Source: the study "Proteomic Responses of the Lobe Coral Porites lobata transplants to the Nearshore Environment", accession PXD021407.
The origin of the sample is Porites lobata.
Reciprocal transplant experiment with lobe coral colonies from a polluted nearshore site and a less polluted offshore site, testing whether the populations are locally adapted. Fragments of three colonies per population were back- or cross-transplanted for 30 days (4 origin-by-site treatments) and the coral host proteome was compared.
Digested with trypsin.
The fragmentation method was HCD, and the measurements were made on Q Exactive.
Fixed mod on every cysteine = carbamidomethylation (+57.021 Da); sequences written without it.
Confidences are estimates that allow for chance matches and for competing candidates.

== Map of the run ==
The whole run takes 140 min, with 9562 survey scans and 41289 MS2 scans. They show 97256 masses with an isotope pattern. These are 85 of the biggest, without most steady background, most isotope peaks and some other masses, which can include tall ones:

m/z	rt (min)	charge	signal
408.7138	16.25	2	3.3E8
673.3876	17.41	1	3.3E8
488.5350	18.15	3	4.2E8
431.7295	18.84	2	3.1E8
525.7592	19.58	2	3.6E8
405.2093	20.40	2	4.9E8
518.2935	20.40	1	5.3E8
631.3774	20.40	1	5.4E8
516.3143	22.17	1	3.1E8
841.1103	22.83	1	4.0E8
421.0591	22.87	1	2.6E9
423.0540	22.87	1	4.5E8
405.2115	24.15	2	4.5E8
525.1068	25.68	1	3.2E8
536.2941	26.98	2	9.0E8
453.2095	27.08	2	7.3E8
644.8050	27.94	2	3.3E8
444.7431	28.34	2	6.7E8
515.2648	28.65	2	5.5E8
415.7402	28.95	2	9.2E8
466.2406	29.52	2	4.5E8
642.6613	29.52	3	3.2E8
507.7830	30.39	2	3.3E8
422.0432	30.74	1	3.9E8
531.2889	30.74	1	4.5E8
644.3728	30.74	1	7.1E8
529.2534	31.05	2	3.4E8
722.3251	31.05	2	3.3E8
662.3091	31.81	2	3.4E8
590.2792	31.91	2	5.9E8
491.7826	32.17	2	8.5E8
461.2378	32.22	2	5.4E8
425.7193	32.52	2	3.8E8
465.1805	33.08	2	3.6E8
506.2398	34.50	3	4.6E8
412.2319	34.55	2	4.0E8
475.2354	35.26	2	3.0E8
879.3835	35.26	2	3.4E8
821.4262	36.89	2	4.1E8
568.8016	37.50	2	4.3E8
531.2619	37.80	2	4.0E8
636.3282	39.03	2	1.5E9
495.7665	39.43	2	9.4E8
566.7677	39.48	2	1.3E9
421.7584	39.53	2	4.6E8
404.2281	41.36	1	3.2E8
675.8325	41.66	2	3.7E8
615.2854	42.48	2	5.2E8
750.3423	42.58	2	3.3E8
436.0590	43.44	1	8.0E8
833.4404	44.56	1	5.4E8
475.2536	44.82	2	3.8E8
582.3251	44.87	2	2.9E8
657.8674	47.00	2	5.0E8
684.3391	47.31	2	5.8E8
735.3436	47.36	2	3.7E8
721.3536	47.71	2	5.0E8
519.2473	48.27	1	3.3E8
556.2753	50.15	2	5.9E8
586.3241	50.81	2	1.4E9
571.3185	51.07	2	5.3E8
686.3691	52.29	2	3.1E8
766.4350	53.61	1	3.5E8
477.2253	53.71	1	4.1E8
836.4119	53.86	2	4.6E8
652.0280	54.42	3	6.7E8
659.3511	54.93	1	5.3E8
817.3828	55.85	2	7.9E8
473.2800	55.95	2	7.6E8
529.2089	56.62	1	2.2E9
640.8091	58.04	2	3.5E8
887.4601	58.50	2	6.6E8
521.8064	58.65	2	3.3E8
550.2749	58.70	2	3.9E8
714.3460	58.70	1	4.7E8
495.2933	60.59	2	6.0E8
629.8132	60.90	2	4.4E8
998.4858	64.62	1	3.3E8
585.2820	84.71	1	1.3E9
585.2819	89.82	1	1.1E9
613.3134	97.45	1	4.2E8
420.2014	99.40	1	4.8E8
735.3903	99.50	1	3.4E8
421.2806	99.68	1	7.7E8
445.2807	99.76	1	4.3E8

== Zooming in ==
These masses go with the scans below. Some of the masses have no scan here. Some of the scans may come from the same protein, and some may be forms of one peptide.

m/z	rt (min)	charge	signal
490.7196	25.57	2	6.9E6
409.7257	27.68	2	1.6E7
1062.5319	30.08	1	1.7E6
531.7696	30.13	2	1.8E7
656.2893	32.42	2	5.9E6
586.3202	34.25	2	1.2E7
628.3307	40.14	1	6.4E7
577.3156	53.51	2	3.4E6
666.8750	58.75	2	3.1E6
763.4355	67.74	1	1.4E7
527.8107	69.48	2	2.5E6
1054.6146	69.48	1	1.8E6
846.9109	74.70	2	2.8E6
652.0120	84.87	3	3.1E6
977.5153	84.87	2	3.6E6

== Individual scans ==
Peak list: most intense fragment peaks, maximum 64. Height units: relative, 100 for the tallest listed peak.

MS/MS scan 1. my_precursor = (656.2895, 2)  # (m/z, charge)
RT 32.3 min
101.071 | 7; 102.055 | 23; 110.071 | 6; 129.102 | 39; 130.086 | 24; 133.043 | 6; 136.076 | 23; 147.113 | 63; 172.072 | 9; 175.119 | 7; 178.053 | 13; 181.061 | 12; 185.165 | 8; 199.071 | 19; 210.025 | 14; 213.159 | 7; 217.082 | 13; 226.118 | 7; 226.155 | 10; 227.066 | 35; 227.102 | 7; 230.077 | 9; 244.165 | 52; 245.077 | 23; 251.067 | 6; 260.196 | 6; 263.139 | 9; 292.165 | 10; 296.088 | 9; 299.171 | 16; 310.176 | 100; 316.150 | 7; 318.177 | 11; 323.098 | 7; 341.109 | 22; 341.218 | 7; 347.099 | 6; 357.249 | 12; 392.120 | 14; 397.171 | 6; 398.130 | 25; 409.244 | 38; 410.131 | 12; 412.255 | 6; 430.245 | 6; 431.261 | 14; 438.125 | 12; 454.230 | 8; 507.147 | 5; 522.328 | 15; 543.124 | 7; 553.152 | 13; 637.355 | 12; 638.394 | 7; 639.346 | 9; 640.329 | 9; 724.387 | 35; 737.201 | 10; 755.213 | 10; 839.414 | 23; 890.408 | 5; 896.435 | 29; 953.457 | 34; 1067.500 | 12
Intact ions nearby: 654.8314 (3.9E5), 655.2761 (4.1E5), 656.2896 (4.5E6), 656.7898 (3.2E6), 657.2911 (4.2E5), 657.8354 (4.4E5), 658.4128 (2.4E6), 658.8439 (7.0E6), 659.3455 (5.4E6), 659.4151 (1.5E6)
Peptide call: EDNGGDSDIVYK
ID confidence: confident, 99%
Protein: Uncharacterized protein (PLOB_00012787, A0ABN8QYZ0)
Fragment matches: {"310.176": "y2+", "147.113": "y1+", "129.102": "y1-H2O+", "409.244": "y3+", "724.387": "y6+", "227.066": "b2-H2O+", "953.457": "y9+", "896.435": "y8+", "398.130": "b4-H2O+", "130.086": "y1-NH3+", "136.076": "immonium Y", "839.414": "y7+", "102.055": "a1+", "245.077": "b2+", "341.109": "b3-H2O+", "522.328": "y4+", "217.082": "a2+", "1067.500": "y10+", "637.355": "y5+", "292.165": "y2-H2O+", "172.072": "NG internal", "263.139": "VY internal", "230.077": "DN internal", "185.165": "IV-CO internal", "213.159": "IV internal", "316.150": "SDI internal"}

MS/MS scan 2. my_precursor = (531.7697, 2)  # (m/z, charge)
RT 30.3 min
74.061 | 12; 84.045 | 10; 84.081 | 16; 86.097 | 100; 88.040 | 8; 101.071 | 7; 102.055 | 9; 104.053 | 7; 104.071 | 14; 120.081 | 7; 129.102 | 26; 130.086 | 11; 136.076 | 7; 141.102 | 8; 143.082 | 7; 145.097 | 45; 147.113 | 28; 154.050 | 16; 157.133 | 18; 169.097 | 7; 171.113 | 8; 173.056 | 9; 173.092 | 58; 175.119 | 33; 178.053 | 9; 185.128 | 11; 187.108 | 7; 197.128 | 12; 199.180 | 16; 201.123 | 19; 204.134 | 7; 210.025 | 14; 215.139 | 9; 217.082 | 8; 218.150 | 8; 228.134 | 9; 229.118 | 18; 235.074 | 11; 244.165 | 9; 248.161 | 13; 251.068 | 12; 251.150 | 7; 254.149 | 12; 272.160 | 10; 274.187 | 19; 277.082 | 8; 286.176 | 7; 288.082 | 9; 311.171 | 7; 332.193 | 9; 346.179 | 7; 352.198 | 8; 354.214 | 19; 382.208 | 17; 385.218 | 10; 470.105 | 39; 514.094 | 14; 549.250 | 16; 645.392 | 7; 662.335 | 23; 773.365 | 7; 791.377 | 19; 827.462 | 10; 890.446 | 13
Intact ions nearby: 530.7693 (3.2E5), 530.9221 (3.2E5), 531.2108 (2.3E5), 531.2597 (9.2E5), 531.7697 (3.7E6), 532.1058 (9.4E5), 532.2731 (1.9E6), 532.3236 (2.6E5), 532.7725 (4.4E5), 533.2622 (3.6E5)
Peptide call: TAVEIGEDTK
ID confidence: confident, 99%
Protein: Uncharacterized protein (PLOB_00012787, A0ABN8QYZ0)
Fragment matches: {"86.097": "immonium L/I", "173.092": "b2+", "145.097": "a2+", "147.113": "y1+", "129.102": "y1-H2O+", "662.335": "y6+", "791.377": "y7+", "549.250": "y5+", "84.081": "immonium K-NH3", "890.446": "y8+", "248.161": "y2+", "74.061": "a1+", "254.149": "b3-H2O+", "130.086": "y1-NH3+", "84.045": "immonium E-H2O", "272.160": "b3+", "102.055": "immonium E", "244.165": "a3+", "88.040": "immonium D", "773.365": "y7-H2O+"}

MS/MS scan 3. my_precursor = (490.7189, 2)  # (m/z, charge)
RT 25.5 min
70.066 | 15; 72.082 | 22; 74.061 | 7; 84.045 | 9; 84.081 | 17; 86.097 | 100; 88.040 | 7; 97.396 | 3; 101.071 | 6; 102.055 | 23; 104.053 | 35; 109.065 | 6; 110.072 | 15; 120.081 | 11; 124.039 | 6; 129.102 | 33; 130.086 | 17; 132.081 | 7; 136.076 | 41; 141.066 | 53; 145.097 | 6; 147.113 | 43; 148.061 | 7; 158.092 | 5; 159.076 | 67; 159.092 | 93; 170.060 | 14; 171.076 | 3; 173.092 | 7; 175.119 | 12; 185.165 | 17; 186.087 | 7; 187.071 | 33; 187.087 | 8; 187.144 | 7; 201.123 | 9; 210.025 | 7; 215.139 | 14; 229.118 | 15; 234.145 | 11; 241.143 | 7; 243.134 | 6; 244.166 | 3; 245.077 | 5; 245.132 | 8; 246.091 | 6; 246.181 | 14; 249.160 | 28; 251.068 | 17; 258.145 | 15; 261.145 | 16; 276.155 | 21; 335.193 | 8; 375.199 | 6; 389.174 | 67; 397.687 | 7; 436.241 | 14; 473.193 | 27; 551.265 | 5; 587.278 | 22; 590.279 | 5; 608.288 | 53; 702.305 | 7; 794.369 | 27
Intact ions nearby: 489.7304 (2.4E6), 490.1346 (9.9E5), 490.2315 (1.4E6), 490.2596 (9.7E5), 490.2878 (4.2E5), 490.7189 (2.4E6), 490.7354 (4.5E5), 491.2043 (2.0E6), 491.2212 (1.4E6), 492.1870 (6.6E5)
Peptide call: GEWGDTTSK
ID confidence: confident, 99%
Protein: Uncharacterized protein (PLOB_00012787, A0ABN8QYZ0)
Fragment matches: {"159.092": "immonium W", "389.174": "y7-NH3++", "159.076": "a2+", "608.288": "y6+", "147.113": "y1+", "187.071": "b2+", "129.102": "y1-H2O+", "794.369": "y7+", "102.055": "immonium E", "84.081": "immonium K-NH3", "130.086": "y1-NH3+", "436.241": "y4+", "234.145": "y2+", "84.045": "immonium E-H2O", "335.193": "y3+", "74.061": "immonium T", "397.687": "y7++", "88.040": "immonium D", "590.279": "y6-H2O+", "551.265": "y5+"}

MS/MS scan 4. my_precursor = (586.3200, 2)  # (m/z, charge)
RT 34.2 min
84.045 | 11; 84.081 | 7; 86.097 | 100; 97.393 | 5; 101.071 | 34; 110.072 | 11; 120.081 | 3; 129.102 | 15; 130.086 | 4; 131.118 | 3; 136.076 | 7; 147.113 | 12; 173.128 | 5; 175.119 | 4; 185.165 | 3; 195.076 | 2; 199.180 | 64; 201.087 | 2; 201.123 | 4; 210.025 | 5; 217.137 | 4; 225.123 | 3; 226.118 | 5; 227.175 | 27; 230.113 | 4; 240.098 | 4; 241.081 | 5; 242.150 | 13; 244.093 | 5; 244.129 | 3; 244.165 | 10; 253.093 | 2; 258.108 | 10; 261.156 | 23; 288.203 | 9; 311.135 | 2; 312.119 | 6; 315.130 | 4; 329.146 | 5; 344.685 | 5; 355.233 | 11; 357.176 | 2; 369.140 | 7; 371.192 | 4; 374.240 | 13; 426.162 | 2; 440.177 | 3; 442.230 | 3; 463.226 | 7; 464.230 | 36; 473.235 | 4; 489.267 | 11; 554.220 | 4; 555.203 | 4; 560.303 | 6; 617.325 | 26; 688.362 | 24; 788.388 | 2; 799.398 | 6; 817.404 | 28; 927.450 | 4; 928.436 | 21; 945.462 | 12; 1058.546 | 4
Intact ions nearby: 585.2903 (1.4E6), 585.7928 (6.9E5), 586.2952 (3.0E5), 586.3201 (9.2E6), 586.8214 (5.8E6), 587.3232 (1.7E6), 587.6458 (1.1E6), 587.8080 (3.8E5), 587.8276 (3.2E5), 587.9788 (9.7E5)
Peptide call: ILQEAGADINK
ID confidence: confident, 99%
Protein: Parathion hydrolase-related protein (PLOB_00017557, A0ABN8NIK9)
Fragment matches: {"86.097": "immonium L/I", "199.180": "a2+", "464.230": "y9-H2O++", "101.071": "immonium Q", "817.404": "y8+", "227.175": "b2+", "617.325": "y6+", "688.362": "y7+", "261.156": "y2+", "928.436": "y9-NH3+", "129.102": "y1-H2O+", "242.150": "LQ internal", "374.240": "y3+", "945.462": "y9+", "147.113": "y1+", "84.045": "immonium E-H2O", "489.267": "y4+", "355.233": "b3+", "258.108": "QE internal", "84.081": "immonium K-NH3", "560.303": "y5+", "799.398": "y8-H2O+", "244.093": "GAD internal", "329.146": "QEA internal", "344.685": "y7++", "1058.546": "y10+", "371.192": "LQE internal", "130.086": "y1-NH3+", "240.098": "QE-H2O internal", "230.113": "QE-CO internal", "927.450": "y9-H2O+", "315.130": "AGAD internal", "473.235": "y9++", "442.230": "LQEA internal", "244.129": "y2-NH3+", "311.135": "QEA-H2O internal", "357.176": "GADI internal", "201.087": "EA internal"}

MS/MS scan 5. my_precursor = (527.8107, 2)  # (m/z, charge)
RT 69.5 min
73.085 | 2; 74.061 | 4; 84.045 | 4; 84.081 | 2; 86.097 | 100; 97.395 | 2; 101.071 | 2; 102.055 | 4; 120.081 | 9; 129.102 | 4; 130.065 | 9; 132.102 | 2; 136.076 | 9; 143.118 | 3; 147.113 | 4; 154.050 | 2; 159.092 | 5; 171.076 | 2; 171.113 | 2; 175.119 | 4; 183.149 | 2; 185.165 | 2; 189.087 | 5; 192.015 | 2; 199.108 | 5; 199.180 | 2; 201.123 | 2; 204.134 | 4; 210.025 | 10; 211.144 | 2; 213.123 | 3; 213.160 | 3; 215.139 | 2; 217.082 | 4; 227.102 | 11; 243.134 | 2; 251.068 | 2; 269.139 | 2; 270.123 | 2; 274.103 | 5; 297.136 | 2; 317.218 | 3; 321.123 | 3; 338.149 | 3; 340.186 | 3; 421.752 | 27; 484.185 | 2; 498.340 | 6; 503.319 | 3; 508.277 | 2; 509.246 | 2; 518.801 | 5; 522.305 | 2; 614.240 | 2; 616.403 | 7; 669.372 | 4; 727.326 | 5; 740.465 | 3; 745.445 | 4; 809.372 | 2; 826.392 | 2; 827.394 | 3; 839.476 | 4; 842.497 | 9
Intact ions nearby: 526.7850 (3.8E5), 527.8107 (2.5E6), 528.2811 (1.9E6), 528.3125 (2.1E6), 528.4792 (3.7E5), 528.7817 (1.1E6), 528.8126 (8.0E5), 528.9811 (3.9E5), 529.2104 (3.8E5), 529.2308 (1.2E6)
Peptide call: [+42.0106]-AVPEISVLGK
ID confidence: confident, 99%
Protein: Regucalcin (PLOB_00014003, A0ABN8R1K5)
Fragment matches: {"86.097": "immonium L/I", "421.752": "y8++", "227.102": "PE internal", "842.497": "y8+", "616.403": "y6+", "518.801": "precursor-H2O++", "199.108": "PE-CO internal", "745.445": "y7+", "204.134": "y2+", "129.102": "y1-H2O+", "84.045": "immonium E-H2O", "102.055": "immonium E", "147.113": "y1+", "503.319": "y5+", "340.186": "PEI internal", "213.123": "b2+", "317.218": "y3+", "143.118": "LG-CO internal", "213.160": "VL internal", "171.113": "LG internal", "84.081": "immonium K-NH3", "243.134": "EI internal", "185.165": "VL-CO internal", "201.123": "IS internal", "215.139": "EI-CO internal"}

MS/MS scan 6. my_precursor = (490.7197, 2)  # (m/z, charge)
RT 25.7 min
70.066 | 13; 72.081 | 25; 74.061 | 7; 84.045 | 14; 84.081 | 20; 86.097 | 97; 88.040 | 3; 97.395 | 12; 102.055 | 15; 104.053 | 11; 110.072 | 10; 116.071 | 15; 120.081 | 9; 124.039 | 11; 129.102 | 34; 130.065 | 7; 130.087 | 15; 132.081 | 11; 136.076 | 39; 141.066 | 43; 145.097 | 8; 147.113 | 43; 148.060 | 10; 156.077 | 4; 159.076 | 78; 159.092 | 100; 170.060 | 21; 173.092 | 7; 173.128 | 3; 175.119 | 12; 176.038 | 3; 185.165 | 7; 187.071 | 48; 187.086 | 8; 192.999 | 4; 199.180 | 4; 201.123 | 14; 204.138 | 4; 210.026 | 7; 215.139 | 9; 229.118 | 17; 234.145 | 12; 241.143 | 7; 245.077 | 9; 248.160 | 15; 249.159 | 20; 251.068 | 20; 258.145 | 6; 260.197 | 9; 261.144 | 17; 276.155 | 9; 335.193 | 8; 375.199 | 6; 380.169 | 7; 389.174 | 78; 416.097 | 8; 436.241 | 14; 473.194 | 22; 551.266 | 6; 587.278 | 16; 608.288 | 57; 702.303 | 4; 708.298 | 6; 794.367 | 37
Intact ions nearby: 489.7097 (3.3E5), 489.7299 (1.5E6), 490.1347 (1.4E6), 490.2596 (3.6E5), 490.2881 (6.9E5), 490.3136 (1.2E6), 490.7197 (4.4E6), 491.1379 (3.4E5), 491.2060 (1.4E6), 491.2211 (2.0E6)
The same precursor as scan 3 and at about the same time. Recurring here: that scan's b2+, y1+, y2+, y3+, y4+, y5+, y6+ and y7+.
Peptide call: GEWGDTTSK
ID confidence: confident, 99%
Protein: Uncharacterized protein (PLOB_00012787, A0ABN8QYZ0)
Fragment matches: {"159.092": "immonium W", "159.076": "a2+", "389.174": "y7-NH3++", "608.288": "y6+", "187.071": "b2+", "147.113": "y1+", "794.367": "y7+", "129.102": "y1-H2O+", "84.081": "immonium K-NH3", "130.087": "y1-NH3+", "102.055": "immonium E", "436.241": "y4+", "84.045": "immonium E-H2O", "234.145": "y2+", "335.193": "y3+", "74.061": "immonium T", "551.266": "y5+", "88.040": "immonium D"}

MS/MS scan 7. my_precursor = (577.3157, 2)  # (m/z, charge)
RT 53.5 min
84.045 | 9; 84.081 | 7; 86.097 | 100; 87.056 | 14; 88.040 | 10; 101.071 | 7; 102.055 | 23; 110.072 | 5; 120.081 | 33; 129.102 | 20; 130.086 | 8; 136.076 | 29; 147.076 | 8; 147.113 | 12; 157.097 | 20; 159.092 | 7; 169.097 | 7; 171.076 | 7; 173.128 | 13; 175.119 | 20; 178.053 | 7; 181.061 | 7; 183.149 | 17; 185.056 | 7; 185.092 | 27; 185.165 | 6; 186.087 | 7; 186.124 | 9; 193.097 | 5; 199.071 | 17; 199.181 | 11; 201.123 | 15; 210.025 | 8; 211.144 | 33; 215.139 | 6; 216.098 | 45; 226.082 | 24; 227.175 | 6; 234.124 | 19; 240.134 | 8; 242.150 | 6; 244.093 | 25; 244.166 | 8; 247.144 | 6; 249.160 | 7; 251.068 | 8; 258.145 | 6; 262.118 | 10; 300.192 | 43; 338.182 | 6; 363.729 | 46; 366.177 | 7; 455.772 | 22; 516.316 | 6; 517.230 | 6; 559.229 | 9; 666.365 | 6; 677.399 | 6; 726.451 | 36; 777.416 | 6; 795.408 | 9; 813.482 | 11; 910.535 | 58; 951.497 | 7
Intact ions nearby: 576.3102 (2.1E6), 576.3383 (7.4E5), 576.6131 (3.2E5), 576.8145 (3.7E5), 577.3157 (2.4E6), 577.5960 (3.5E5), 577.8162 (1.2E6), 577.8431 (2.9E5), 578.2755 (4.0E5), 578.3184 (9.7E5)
Peptide call: NEPSPLEIVR
ID confidence: confident, 99%
Protein: Parathion hydrolase-related protein (PLOB_00017557, A0ABN8NIK9)
Fragment matches: {"86.097": "immonium L/I", "910.535": "y8+", "363.729": "y6++", "216.098": "a2+", "726.451": "y6+", "211.144": "PL internal", "185.092": "PS internal", "244.093": "b2+", "226.082": "b2-H2O+", "102.055": "immonium E", "455.772": "y8++", "157.097": "PS-CO internal", "175.119": "y1+", "183.149": "PL-CO internal", "87.056": "a1+", "813.482": "y7+", "84.045": "immonium E-H2O", "516.316": "y4+"}

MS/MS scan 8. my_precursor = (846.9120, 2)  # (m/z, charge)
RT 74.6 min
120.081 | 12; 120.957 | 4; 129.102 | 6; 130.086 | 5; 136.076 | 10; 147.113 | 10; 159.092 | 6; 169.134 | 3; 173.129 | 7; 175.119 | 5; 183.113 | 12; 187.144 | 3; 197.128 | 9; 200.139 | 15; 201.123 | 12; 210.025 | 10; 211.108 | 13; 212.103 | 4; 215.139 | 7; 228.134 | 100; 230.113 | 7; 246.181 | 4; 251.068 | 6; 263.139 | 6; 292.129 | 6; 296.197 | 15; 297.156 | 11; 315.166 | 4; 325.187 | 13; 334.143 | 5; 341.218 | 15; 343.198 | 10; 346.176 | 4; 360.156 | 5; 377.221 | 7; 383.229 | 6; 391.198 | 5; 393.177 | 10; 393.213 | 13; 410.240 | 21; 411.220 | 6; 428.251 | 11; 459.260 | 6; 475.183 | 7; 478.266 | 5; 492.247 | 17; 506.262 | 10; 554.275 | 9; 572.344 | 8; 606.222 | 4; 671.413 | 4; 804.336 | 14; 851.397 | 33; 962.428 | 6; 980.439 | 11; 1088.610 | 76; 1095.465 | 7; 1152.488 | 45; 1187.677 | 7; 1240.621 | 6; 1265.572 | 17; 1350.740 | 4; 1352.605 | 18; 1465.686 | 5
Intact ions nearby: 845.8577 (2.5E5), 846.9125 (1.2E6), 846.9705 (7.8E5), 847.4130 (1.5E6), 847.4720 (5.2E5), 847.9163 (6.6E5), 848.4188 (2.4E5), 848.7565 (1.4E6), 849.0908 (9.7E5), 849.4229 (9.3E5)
Peptide call: LNLSLGDEPFDDMVK
ID confidence: confident, 99%
Protein: Parathion hydrolase-related protein (PLOB_00017557, A0ABN8NIK9)
Fragment matches: {"228.134": "b2+", "1152.488": "y10+", "851.397": "y7+", "410.240": "b4-H2O+", "1352.605": "y12+", "492.247": "y4+", "1265.572": "y11+", "341.218": "b3+", "200.139": "a2+", "211.108": "b2-NH3+", "201.123": "LS internal", "183.113": "LS-H2O internal", "120.081": "immonium F", "980.439": "y8+", "297.156": "NLS-H2O internal", "428.251": "b4+", "147.113": "y1+", "1095.465": "y9+", "377.221": "y3+", "173.129": "LS-CO internal", "475.183": "PFDD internal", "962.428": "y8-H2O+", "411.220": "b4-NH3+", "129.102": "y1-H2O+", "360.156": "PFD internal", "130.086": "y1-NH3+", "1465.686": "y13+", "315.166": "NLS internal", "246.181": "y2+", "606.222": "PFDDM internal"}

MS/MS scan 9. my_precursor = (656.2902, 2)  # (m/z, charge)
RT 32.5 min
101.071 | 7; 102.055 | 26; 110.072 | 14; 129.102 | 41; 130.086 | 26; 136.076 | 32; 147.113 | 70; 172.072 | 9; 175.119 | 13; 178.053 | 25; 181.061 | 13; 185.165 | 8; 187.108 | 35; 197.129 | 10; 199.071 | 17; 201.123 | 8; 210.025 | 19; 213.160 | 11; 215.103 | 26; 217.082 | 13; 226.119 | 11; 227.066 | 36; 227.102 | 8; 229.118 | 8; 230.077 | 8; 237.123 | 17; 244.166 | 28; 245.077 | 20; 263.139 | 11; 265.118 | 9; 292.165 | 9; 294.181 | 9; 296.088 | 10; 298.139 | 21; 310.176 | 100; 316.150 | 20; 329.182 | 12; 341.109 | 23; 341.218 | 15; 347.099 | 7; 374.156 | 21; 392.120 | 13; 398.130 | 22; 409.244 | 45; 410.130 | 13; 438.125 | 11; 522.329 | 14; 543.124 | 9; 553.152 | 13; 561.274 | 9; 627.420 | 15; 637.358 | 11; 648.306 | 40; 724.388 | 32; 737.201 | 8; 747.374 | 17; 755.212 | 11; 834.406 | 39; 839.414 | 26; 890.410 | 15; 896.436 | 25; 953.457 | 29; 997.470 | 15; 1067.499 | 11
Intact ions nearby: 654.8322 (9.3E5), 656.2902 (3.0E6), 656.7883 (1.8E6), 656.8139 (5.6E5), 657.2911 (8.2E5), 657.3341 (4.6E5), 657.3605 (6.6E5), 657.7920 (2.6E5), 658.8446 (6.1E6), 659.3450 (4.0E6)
Same precursor as scan 1 and at about the same time. Shared peaks include scan 1's y3+, y4+, y5+, y6+, y7+, y8+, y9+ and y10+.
Peptide call: EDNGGDSDIVYK
ID confidence: confident, 99%
Protein: Uncharacterized protein (PLOB_00012787, A0ABN8QYZ0)
Fragment matches: {"310.176": "y2+", "147.113": "y1+", "409.244": "y3+", "129.102": "y1-H2O+", "227.066": "b2-H2O+", "724.388": "y6+", "136.076": "immonium Y", "953.457": "y9+", "130.086": "y1-NH3+", "102.055": "a1+", "839.414": "y7+", "896.436": "y8+", "341.109": "b3-H2O+", "398.130": "b4-H2O+", "298.139": "SDI-H2O internal", "245.077": "b2+", "316.150": "SDI internal", "522.329": "y4+", "217.082": "a2+", "213.160": "IV internal", "637.358": "y5+", "263.139": "VY internal", "1067.499": "y10+", "172.072": "NG internal", "292.165": "y2-H2O+", "230.077": "DN internal", "185.165": "IV-CO internal", "201.123": "DI-CO internal", "229.118": "DI internal"}

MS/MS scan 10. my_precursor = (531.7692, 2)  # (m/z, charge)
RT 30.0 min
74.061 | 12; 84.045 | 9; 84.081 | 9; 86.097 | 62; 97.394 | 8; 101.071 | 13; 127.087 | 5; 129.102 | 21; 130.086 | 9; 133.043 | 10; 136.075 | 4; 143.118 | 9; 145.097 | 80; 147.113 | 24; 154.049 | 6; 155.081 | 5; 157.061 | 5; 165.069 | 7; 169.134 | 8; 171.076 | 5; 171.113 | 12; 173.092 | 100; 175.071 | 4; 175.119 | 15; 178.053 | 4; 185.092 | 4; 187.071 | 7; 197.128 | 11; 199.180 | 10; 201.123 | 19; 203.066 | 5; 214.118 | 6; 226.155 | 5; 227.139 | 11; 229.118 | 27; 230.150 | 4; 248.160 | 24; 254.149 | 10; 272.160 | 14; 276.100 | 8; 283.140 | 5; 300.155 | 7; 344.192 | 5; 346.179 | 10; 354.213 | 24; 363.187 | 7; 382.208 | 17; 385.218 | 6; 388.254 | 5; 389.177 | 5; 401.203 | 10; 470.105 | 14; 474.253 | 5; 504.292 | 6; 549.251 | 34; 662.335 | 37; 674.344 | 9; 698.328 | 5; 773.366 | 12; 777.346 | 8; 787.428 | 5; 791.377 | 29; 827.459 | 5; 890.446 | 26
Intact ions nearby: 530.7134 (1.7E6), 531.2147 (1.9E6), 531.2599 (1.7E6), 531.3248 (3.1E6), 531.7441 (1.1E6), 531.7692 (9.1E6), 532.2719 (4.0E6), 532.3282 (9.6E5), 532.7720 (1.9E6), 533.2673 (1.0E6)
The same precursor as scan 2 and at about the same time. The peaks in common include scan 2's b2+, b3+, y1+, y2+, y5+, y6+, y7+ and y8+.
Peptide call: TAVEIGEDTK
ID confidence: confident, 99%
Protein: Uncharacterized protein (PLOB_00012787, A0ABN8QYZ0)
Fragment matches: {"173.092": "b2+", "145.097": "a2+", "86.097": "immonium L/I", "662.335": "y6+", "549.251": "y5+", "791.377": "y7+", "229.118": "VE internal", "890.446": "y8+", "147.113": "y1+", "248.160": "y2+", "129.102": "y1-H2O+", "201.123": "VE-CO internal", "272.160": "b3+", "74.061": "a1+", "171.113": "AV internal", "773.366": "y7-H2O+", "254.149": "b3-H2O+", "401.203": "b4+", "130.086": "y1-NH3+", "84.081": "immonium K-NH3", "143.118": "AV-CO internal", "84.045": "immonium E-H2O", "363.187": "y3+", "187.071": "GE internal", "300.155": "AVE internal", "155.081": "b2-H2O+", "230.150": "y2-H2O+"}

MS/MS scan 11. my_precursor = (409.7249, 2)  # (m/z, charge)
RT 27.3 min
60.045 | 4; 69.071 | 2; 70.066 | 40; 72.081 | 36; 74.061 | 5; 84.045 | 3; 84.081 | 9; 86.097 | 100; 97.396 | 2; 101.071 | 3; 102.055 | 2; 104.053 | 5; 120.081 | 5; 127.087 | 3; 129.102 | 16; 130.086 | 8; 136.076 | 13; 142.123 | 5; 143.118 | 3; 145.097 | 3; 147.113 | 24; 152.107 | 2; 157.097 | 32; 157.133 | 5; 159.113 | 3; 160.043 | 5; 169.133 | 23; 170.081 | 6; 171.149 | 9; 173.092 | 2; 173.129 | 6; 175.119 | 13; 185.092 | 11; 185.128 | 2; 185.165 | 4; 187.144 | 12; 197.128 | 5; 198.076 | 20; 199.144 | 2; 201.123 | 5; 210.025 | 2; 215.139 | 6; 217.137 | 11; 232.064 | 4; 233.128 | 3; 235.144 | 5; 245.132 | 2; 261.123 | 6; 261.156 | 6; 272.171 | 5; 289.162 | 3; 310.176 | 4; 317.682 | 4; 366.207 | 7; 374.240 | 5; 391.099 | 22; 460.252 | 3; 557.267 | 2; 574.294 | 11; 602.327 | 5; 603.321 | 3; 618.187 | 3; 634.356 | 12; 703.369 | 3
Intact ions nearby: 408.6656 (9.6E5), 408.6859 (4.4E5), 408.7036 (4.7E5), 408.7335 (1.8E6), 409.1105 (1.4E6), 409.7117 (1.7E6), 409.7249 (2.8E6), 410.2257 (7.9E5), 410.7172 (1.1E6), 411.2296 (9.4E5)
Peptide call: SPPYINK
ID confidence: confident, 98%
Protein: Uncharacterized protein (PLOB_00012787, A0ABN8QYZ0)
Fragment matches: {"86.097": "immonium L/I", "70.066": "immonium P", "157.097": "a2+", "147.113": "y1+", "129.102": "y1-H2O+", "136.076": "immonium Y", "634.356": "y5+", "185.092": "b2+", "84.081": "immonium K-NH3", "130.086": "y1-NH3+", "366.207": "y6++", "261.156": "y2+", "261.123": "PY internal", "374.240": "y3+", "317.682": "y5++", "60.045": "a1+", "233.128": "PY-CO internal"}

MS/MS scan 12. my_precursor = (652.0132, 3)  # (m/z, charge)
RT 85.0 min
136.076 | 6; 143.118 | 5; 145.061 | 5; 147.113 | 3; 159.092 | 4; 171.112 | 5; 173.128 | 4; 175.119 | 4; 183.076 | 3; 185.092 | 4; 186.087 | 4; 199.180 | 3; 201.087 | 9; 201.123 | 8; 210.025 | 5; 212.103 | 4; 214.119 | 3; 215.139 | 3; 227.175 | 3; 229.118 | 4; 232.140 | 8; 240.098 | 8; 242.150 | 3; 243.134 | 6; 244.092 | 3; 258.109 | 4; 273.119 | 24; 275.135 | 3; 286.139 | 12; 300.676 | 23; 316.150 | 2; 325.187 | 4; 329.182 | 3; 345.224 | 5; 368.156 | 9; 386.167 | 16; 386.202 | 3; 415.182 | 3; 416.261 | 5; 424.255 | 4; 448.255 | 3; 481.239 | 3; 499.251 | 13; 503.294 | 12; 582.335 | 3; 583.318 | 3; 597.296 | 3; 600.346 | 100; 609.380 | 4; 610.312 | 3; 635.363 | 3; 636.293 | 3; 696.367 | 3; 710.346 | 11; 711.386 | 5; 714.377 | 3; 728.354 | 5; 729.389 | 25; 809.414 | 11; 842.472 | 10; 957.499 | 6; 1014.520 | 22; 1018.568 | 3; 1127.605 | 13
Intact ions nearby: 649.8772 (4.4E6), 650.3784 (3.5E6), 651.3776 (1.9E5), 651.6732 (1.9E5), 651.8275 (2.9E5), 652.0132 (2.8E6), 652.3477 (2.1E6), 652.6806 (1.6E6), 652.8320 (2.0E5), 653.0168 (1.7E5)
Peptide call: [+42.0106]-ASGQIQTVLGDIEPSALGR
ID confidence: confident, 99%
Protein: Parathion hydrolase-related protein (PLOB_00017557, A0ABN8NIK9)
Fragment matches: {"600.346": "y6+", "729.389": "y7+", "273.119": "SGQ internal", "300.676": "y6++", "1014.520": "y10+", "386.167": "b4+", "499.251": "b5+", "1127.605": "y11+", "286.139": "LGD internal", "503.294": "y5+", "710.346": "b7-H2O+", "809.414": "b8-H2O+", "842.472": "y8+", "201.087": "b2+", "368.156": "b4-H2O+", "232.140": "y2+", "240.098": "b3-H2O+", "201.123": "TV internal", "243.134": "IE internal", "957.499": "y9+", "143.118": "LG-CO internal", "145.061": "SG internal", "171.112": "LG internal", "416.261": "y4+", "345.224": "y3+", "728.354": "b7+", "173.128": "TV-CO internal", "186.087": "GQ internal", "175.119": "y1+", "229.118": "DI internal", "258.109": "b3+", "185.092": "PS internal", "386.202": "SGQI internal", "183.076": "b2-H2O+", "242.150": "QI internal", "583.318": "y6-NH3+", "415.182": "GDIE internal", "582.335": "y6-H2O+", "329.182": "QTV internal", "481.239": "b5-H2O+", "215.139": "IE-CO internal"}

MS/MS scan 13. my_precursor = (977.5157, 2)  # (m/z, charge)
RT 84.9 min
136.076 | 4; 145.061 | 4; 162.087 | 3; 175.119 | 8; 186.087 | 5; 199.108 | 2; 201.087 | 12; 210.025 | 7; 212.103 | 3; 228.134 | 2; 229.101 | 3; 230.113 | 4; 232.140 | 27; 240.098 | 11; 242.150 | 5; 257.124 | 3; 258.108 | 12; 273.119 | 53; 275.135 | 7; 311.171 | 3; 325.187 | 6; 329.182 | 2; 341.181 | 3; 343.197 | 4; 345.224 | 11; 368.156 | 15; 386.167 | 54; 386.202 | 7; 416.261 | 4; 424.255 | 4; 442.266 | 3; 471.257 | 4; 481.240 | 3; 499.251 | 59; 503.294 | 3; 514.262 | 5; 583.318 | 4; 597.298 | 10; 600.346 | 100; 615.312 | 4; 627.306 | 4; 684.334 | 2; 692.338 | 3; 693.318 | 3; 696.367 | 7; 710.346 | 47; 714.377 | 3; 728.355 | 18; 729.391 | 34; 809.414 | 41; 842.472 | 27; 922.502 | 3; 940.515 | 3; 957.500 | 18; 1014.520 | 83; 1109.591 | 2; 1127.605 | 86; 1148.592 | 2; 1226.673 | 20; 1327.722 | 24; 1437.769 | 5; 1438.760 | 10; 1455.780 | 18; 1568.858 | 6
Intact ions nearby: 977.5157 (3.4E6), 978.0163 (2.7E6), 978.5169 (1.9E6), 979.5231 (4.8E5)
Same neutral mass as scan 12, in a different charge state and at about the same time. Recurring here: scan 12's y4+, y5+, y6+, y7+, y8+, y9+, y10+ and y11+.
Peptide call: [+42.0106]-ASGQIQTVLGDIEPSALGR
ID confidence: confident, 99%
Protein: Parathion hydrolase-related protein (PLOB_00017557, A0ABN8NIK9)
Fragment matches: {"600.346": "y6+", "1127.605": "y11+", "1014.520": "y10+", "499.251": "b5+", "386.167": "b4+", "273.119": "SGQ internal", "710.346": "b7-H2O+", "809.414": "b8-H2O+", "729.391": "y7+", "842.472": "y8+", "232.140": "y2+", "1327.722": "y13+", "1226.673": "y12+", "1455.780": "y14+", "728.355": "b7+", "957.500": "y9+", "368.156": "b4-H2O+", "258.108": "b3+", "201.087": "b2+", "345.224": "y3+", "240.098": "b3-H2O+", "1438.760": "y14-NH3+", "175.119": "y1+", "386.202": "SGQI internal", "325.187": "IQT-H2O internal", "1568.858": "y15+", "186.087": "GQ internal", "1437.769": "y14-H2O+", "242.150": "QI internal", "627.306": "b6+", "230.113": "a3+", "471.257": "a5+", "145.061": "SG internal", "416.261": "y4+", "583.318": "y6-NH3+", "343.197": "IQT internal", "940.515": "b9+", "311.171": "QTV-H2O internal", "481.240": "b5-H2O+", "503.294": "y5+", "922.502": "b9-H2O+", "442.266": "IQTV internal", "329.182": "QTV internal", "1109.591": "y11-H2O+"}

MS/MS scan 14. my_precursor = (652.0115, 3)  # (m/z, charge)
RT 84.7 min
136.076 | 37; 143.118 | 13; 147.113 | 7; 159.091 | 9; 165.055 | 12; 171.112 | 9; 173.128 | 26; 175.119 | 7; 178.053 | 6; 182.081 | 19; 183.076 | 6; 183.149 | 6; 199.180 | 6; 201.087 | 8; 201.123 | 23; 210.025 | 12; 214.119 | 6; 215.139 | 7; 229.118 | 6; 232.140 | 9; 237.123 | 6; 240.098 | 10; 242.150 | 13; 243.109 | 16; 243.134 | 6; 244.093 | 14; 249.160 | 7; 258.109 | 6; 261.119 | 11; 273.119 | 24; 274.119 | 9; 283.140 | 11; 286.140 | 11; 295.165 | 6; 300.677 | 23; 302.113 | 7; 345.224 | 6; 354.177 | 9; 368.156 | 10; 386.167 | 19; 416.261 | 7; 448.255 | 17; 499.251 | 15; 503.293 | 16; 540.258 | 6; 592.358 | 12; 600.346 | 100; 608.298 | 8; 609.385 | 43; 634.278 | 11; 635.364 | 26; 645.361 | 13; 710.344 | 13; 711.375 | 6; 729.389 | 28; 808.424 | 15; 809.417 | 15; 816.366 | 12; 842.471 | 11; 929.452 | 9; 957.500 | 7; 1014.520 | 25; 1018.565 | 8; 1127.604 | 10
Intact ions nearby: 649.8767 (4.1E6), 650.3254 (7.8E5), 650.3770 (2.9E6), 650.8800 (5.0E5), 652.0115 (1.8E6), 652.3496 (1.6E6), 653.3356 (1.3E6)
Same neutral mass as scan 13, in a different charge state and at about the same time. Shared peaks include that scan's y4+, y5+, y6+, y7+, y8+, y9+, y10+ and y11+.
Peptide call: [+42.0106]-ASGQIQTVLGDIEPSALGR
ID confidence: confident, 99%
Protein: Parathion hydrolase-related protein (PLOB_00017557, A0ABN8NIK9)
Fragment matches: {"600.346": "y6+", "729.389": "y7+", "173.128": "TV-CO internal", "1014.520": "y10+", "273.119": "SGQ internal", "300.677": "y6++", "201.123": "TV internal", "386.167": "b4+", "503.293": "y5+", "499.251": "b5+", "809.417": "b8-H2O+", "242.150": "QI internal", "710.344": "b7-H2O+", "143.118": "LG-CO internal", "286.140": "LGD internal", "842.471": "y8+", "240.098": "b3-H2O+", "1127.604": "y11+", "368.156": "b4-H2O+", "232.140": "y2+", "171.112": "LG internal", "201.087": "b2+", "175.119": "y1+", "957.500": "y9+", "416.261": "y4+", "215.139": "IE-CO internal", "258.109": "b3+", "229.118": "DI internal", "243.134": "IE internal", "711.375": "y7-H2O+", "345.224": "y3+", "183.076": "b2-H2O+"}

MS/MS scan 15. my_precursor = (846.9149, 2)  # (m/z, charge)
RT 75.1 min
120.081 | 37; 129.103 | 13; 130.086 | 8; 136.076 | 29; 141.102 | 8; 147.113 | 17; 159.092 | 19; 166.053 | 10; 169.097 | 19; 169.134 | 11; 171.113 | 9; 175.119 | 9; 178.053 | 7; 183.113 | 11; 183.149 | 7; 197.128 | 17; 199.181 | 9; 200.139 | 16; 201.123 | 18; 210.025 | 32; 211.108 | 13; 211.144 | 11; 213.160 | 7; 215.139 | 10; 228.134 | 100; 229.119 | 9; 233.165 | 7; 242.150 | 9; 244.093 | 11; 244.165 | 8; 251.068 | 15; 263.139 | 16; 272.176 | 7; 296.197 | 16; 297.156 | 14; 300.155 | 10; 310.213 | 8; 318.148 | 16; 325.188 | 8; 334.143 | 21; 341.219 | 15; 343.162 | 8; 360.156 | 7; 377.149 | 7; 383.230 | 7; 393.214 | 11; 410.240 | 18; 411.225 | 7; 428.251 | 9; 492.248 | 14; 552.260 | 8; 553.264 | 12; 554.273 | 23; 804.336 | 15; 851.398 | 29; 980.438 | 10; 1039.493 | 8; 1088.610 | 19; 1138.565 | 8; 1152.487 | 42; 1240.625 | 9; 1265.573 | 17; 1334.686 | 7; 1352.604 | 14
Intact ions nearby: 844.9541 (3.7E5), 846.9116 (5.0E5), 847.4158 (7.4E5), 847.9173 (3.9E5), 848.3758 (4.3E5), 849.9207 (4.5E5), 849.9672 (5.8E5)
Same precursor as scan 8 and at about the same time. Shared peaks include scan 8's b4+, y1+, y4+, y7+, y8+, y10+, y11+ and y12+.
Peptide call: LNLSLGDEPFDDMVK
ID confidence: confident, 99%
Protein: Parathion hydrolase-related protein (PLOB_00017557, A0ABN8NIK9)
Fragment matches: {"228.134": "b2+", "1152.487": "y10+", "120.081": "immonium F", "851.398": "y7+", "410.240": "b4-H2O+", "1265.573": "y11+", "147.113": "y1+", "200.139": "a2+", "341.219": "b3+", "1352.604": "y12+", "492.248": "y4+", "211.108": "b2-NH3+", "129.103": "y1-H2O+", "980.438": "y8+", "428.251": "b4+", "130.086": "y1-NH3+", "360.156": "PFD internal", "411.225": "b4-NH3+"}

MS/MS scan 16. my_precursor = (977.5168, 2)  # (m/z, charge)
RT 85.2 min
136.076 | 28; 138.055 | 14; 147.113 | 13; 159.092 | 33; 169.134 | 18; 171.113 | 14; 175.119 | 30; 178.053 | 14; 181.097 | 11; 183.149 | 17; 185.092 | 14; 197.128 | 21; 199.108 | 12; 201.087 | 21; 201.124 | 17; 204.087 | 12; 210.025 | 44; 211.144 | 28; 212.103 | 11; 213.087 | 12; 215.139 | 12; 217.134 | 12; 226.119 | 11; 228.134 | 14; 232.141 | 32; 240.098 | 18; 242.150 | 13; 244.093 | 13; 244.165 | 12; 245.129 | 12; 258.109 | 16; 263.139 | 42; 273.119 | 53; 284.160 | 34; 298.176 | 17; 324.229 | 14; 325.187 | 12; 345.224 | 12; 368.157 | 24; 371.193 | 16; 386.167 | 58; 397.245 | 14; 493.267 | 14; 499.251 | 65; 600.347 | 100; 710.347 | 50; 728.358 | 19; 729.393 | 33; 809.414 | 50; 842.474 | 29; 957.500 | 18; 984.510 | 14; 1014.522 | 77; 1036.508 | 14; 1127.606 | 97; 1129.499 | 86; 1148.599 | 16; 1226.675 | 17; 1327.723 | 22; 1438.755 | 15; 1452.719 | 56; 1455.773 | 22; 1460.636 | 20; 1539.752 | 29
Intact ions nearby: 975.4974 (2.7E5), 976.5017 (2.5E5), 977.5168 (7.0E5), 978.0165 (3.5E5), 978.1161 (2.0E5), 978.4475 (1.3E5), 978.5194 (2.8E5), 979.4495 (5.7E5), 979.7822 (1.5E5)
The same neutral mass as scan 12, at another charge and at about the same time. The peaks in common include scan 12's y2+, y3+, y6+, y7+, y8+, y9+, y10+ and y11+.
Peptide call: [+42.0106]-ASGQIQTVLGDIEPSALGR
ID confidence: confident, 99%
Protein: Parathion hydrolase-related protein (PLOB_00017557, A0ABN8NIK9)
Fragment matches: {"600.347": "y6+", "1127.606": "y11+", "1014.522": "y10+", "499.251": "b5+", "386.167": "b4+", "273.119": "SGQ internal", "809.414": "b8-H2O+", "710.347": "b7-H2O+", "729.393": "y7+", "232.141": "y2+", "175.119": "y1+", "842.474": "y8+", "368.157": "b4-H2O+", "1455.773": "y14+", "1327.723": "y13+", "201.087": "b2+", "728.358": "b7+", "240.098": "b3-H2O+", "957.500": "y9+", "1226.675": "y12+", "201.124": "TV internal", "258.109": "b3+", "1438.755": "y14-NH3+", "171.113": "LG internal", "185.092": "PS internal", "242.150": "QI internal", "345.224": "y3+"}

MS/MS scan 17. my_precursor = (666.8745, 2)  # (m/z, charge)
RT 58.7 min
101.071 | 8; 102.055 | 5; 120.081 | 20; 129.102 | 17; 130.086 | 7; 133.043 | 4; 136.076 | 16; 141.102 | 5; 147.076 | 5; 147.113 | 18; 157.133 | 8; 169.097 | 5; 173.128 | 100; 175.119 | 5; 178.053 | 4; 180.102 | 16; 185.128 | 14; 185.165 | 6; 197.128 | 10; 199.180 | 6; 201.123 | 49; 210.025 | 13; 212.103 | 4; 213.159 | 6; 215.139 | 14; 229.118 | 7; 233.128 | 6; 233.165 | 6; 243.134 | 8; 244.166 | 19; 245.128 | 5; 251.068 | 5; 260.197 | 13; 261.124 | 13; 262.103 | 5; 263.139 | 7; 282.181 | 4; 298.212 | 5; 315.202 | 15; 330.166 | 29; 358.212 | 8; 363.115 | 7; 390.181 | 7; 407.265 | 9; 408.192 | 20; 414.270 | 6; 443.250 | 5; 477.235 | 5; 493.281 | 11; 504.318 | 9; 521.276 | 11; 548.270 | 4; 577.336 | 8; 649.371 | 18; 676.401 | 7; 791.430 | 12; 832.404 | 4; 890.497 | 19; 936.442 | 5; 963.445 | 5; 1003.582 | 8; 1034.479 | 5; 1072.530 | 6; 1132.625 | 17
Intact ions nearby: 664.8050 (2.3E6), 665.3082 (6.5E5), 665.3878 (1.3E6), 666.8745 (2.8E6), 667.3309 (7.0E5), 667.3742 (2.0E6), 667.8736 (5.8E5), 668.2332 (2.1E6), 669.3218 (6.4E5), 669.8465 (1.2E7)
Peptide call: TVEIVDVYVAPK
ID confidence: confident, 99%
Protein: Uncharacterized protein (PLOB_00012787, A0ABN8QYZ0)
Fragment matches: {"173.128": "a2+", "201.123": "b2+", "330.166": "b3+", "890.497": "y8+", "244.166": "y2+", "147.113": "y1+", "1132.625": "y10+", "129.102": "y1-H2O+", "136.076": "immonium Y", "315.202": "y3+", "215.139": "EI-CO internal", "791.430": "y7+", "243.134": "EI internal", "577.336": "y5+", "1003.582": "y9+", "263.139": "VY internal", "130.086": "y1-NH3+", "229.118": "VE internal", "676.401": "y6+", "213.159": "IV internal", "185.165": "IV-CO internal", "414.270": "y4+", "141.102": "AP-CO internal", "169.097": "AP internal", "477.235": "VDVY internal", "443.250": "b4+", "102.055": "immonium E"}

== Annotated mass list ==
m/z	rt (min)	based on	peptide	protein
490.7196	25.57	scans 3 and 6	GEWGDTTSK	Uncharacterized protein (A0ABN8QYZ0)
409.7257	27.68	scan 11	SPPYINK	Uncharacterized protein (A0ABN8QYZ0)
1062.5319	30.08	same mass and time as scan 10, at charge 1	TAVEIGEDTK	Uncharacterized protein (A0ABN8QYZ0)
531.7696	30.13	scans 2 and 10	TAVEIGEDTK	Uncharacterized protein (A0ABN8QYZ0)
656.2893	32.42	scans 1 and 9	EDNGGDSDIVYK	Uncharacterized protein (A0ABN8QYZ0)
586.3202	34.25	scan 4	ILQEAGADINK	Parathion hydrolase-related protein (A0ABN8NIK9)
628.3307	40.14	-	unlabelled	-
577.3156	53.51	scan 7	NEPSPLEIVR	Parathion hydrolase-related protein (A0ABN8NIK9)
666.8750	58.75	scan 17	TVEIVDVYVAPK	Uncharacterized protein (A0ABN8QYZ0)
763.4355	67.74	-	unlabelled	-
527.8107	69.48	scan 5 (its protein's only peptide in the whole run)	[+42.0106]-AVPEISVLGK	Regucalcin (A0ABN8R1K5) (rests on one peptide)
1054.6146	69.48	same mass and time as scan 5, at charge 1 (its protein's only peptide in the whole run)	[+42.0106]-AVPEISVLGK	Regucalcin (A0ABN8R1K5) (rests on one peptide)
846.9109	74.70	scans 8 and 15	LNLSLGDEPFDDMVK	Parathion hydrolase-related protein (A0ABN8NIK9)
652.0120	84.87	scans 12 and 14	[+42.0106]-ASGQIQTVLGDIEPSALGR	Parathion hydrolase-related protein (A0ABN8NIK9)
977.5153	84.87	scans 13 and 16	[+42.0106]-ASGQIQTVLGDIEPSALGR	Parathion hydrolase-related protein (A0ABN8NIK9)

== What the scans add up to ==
- Scans 1, 2, 3, 6, 9, 10, 11 and 17: 5 peptides of Uncharacterized protein (PLOB_00012787, A0ABN8QYZ0). These scans cover residues 284-305, 397-403, 560-568 and 604-615 of its 703 residues.
- Scans 4, 7, 8, 12, 13, 14, 15 and 16: 4 peptides of Parathion hydrolase-related protein (PLOB_00017557, A0ABN8NIK9). These scans cover residues 2-20, 69-83 and 206-226 of its 350 residues.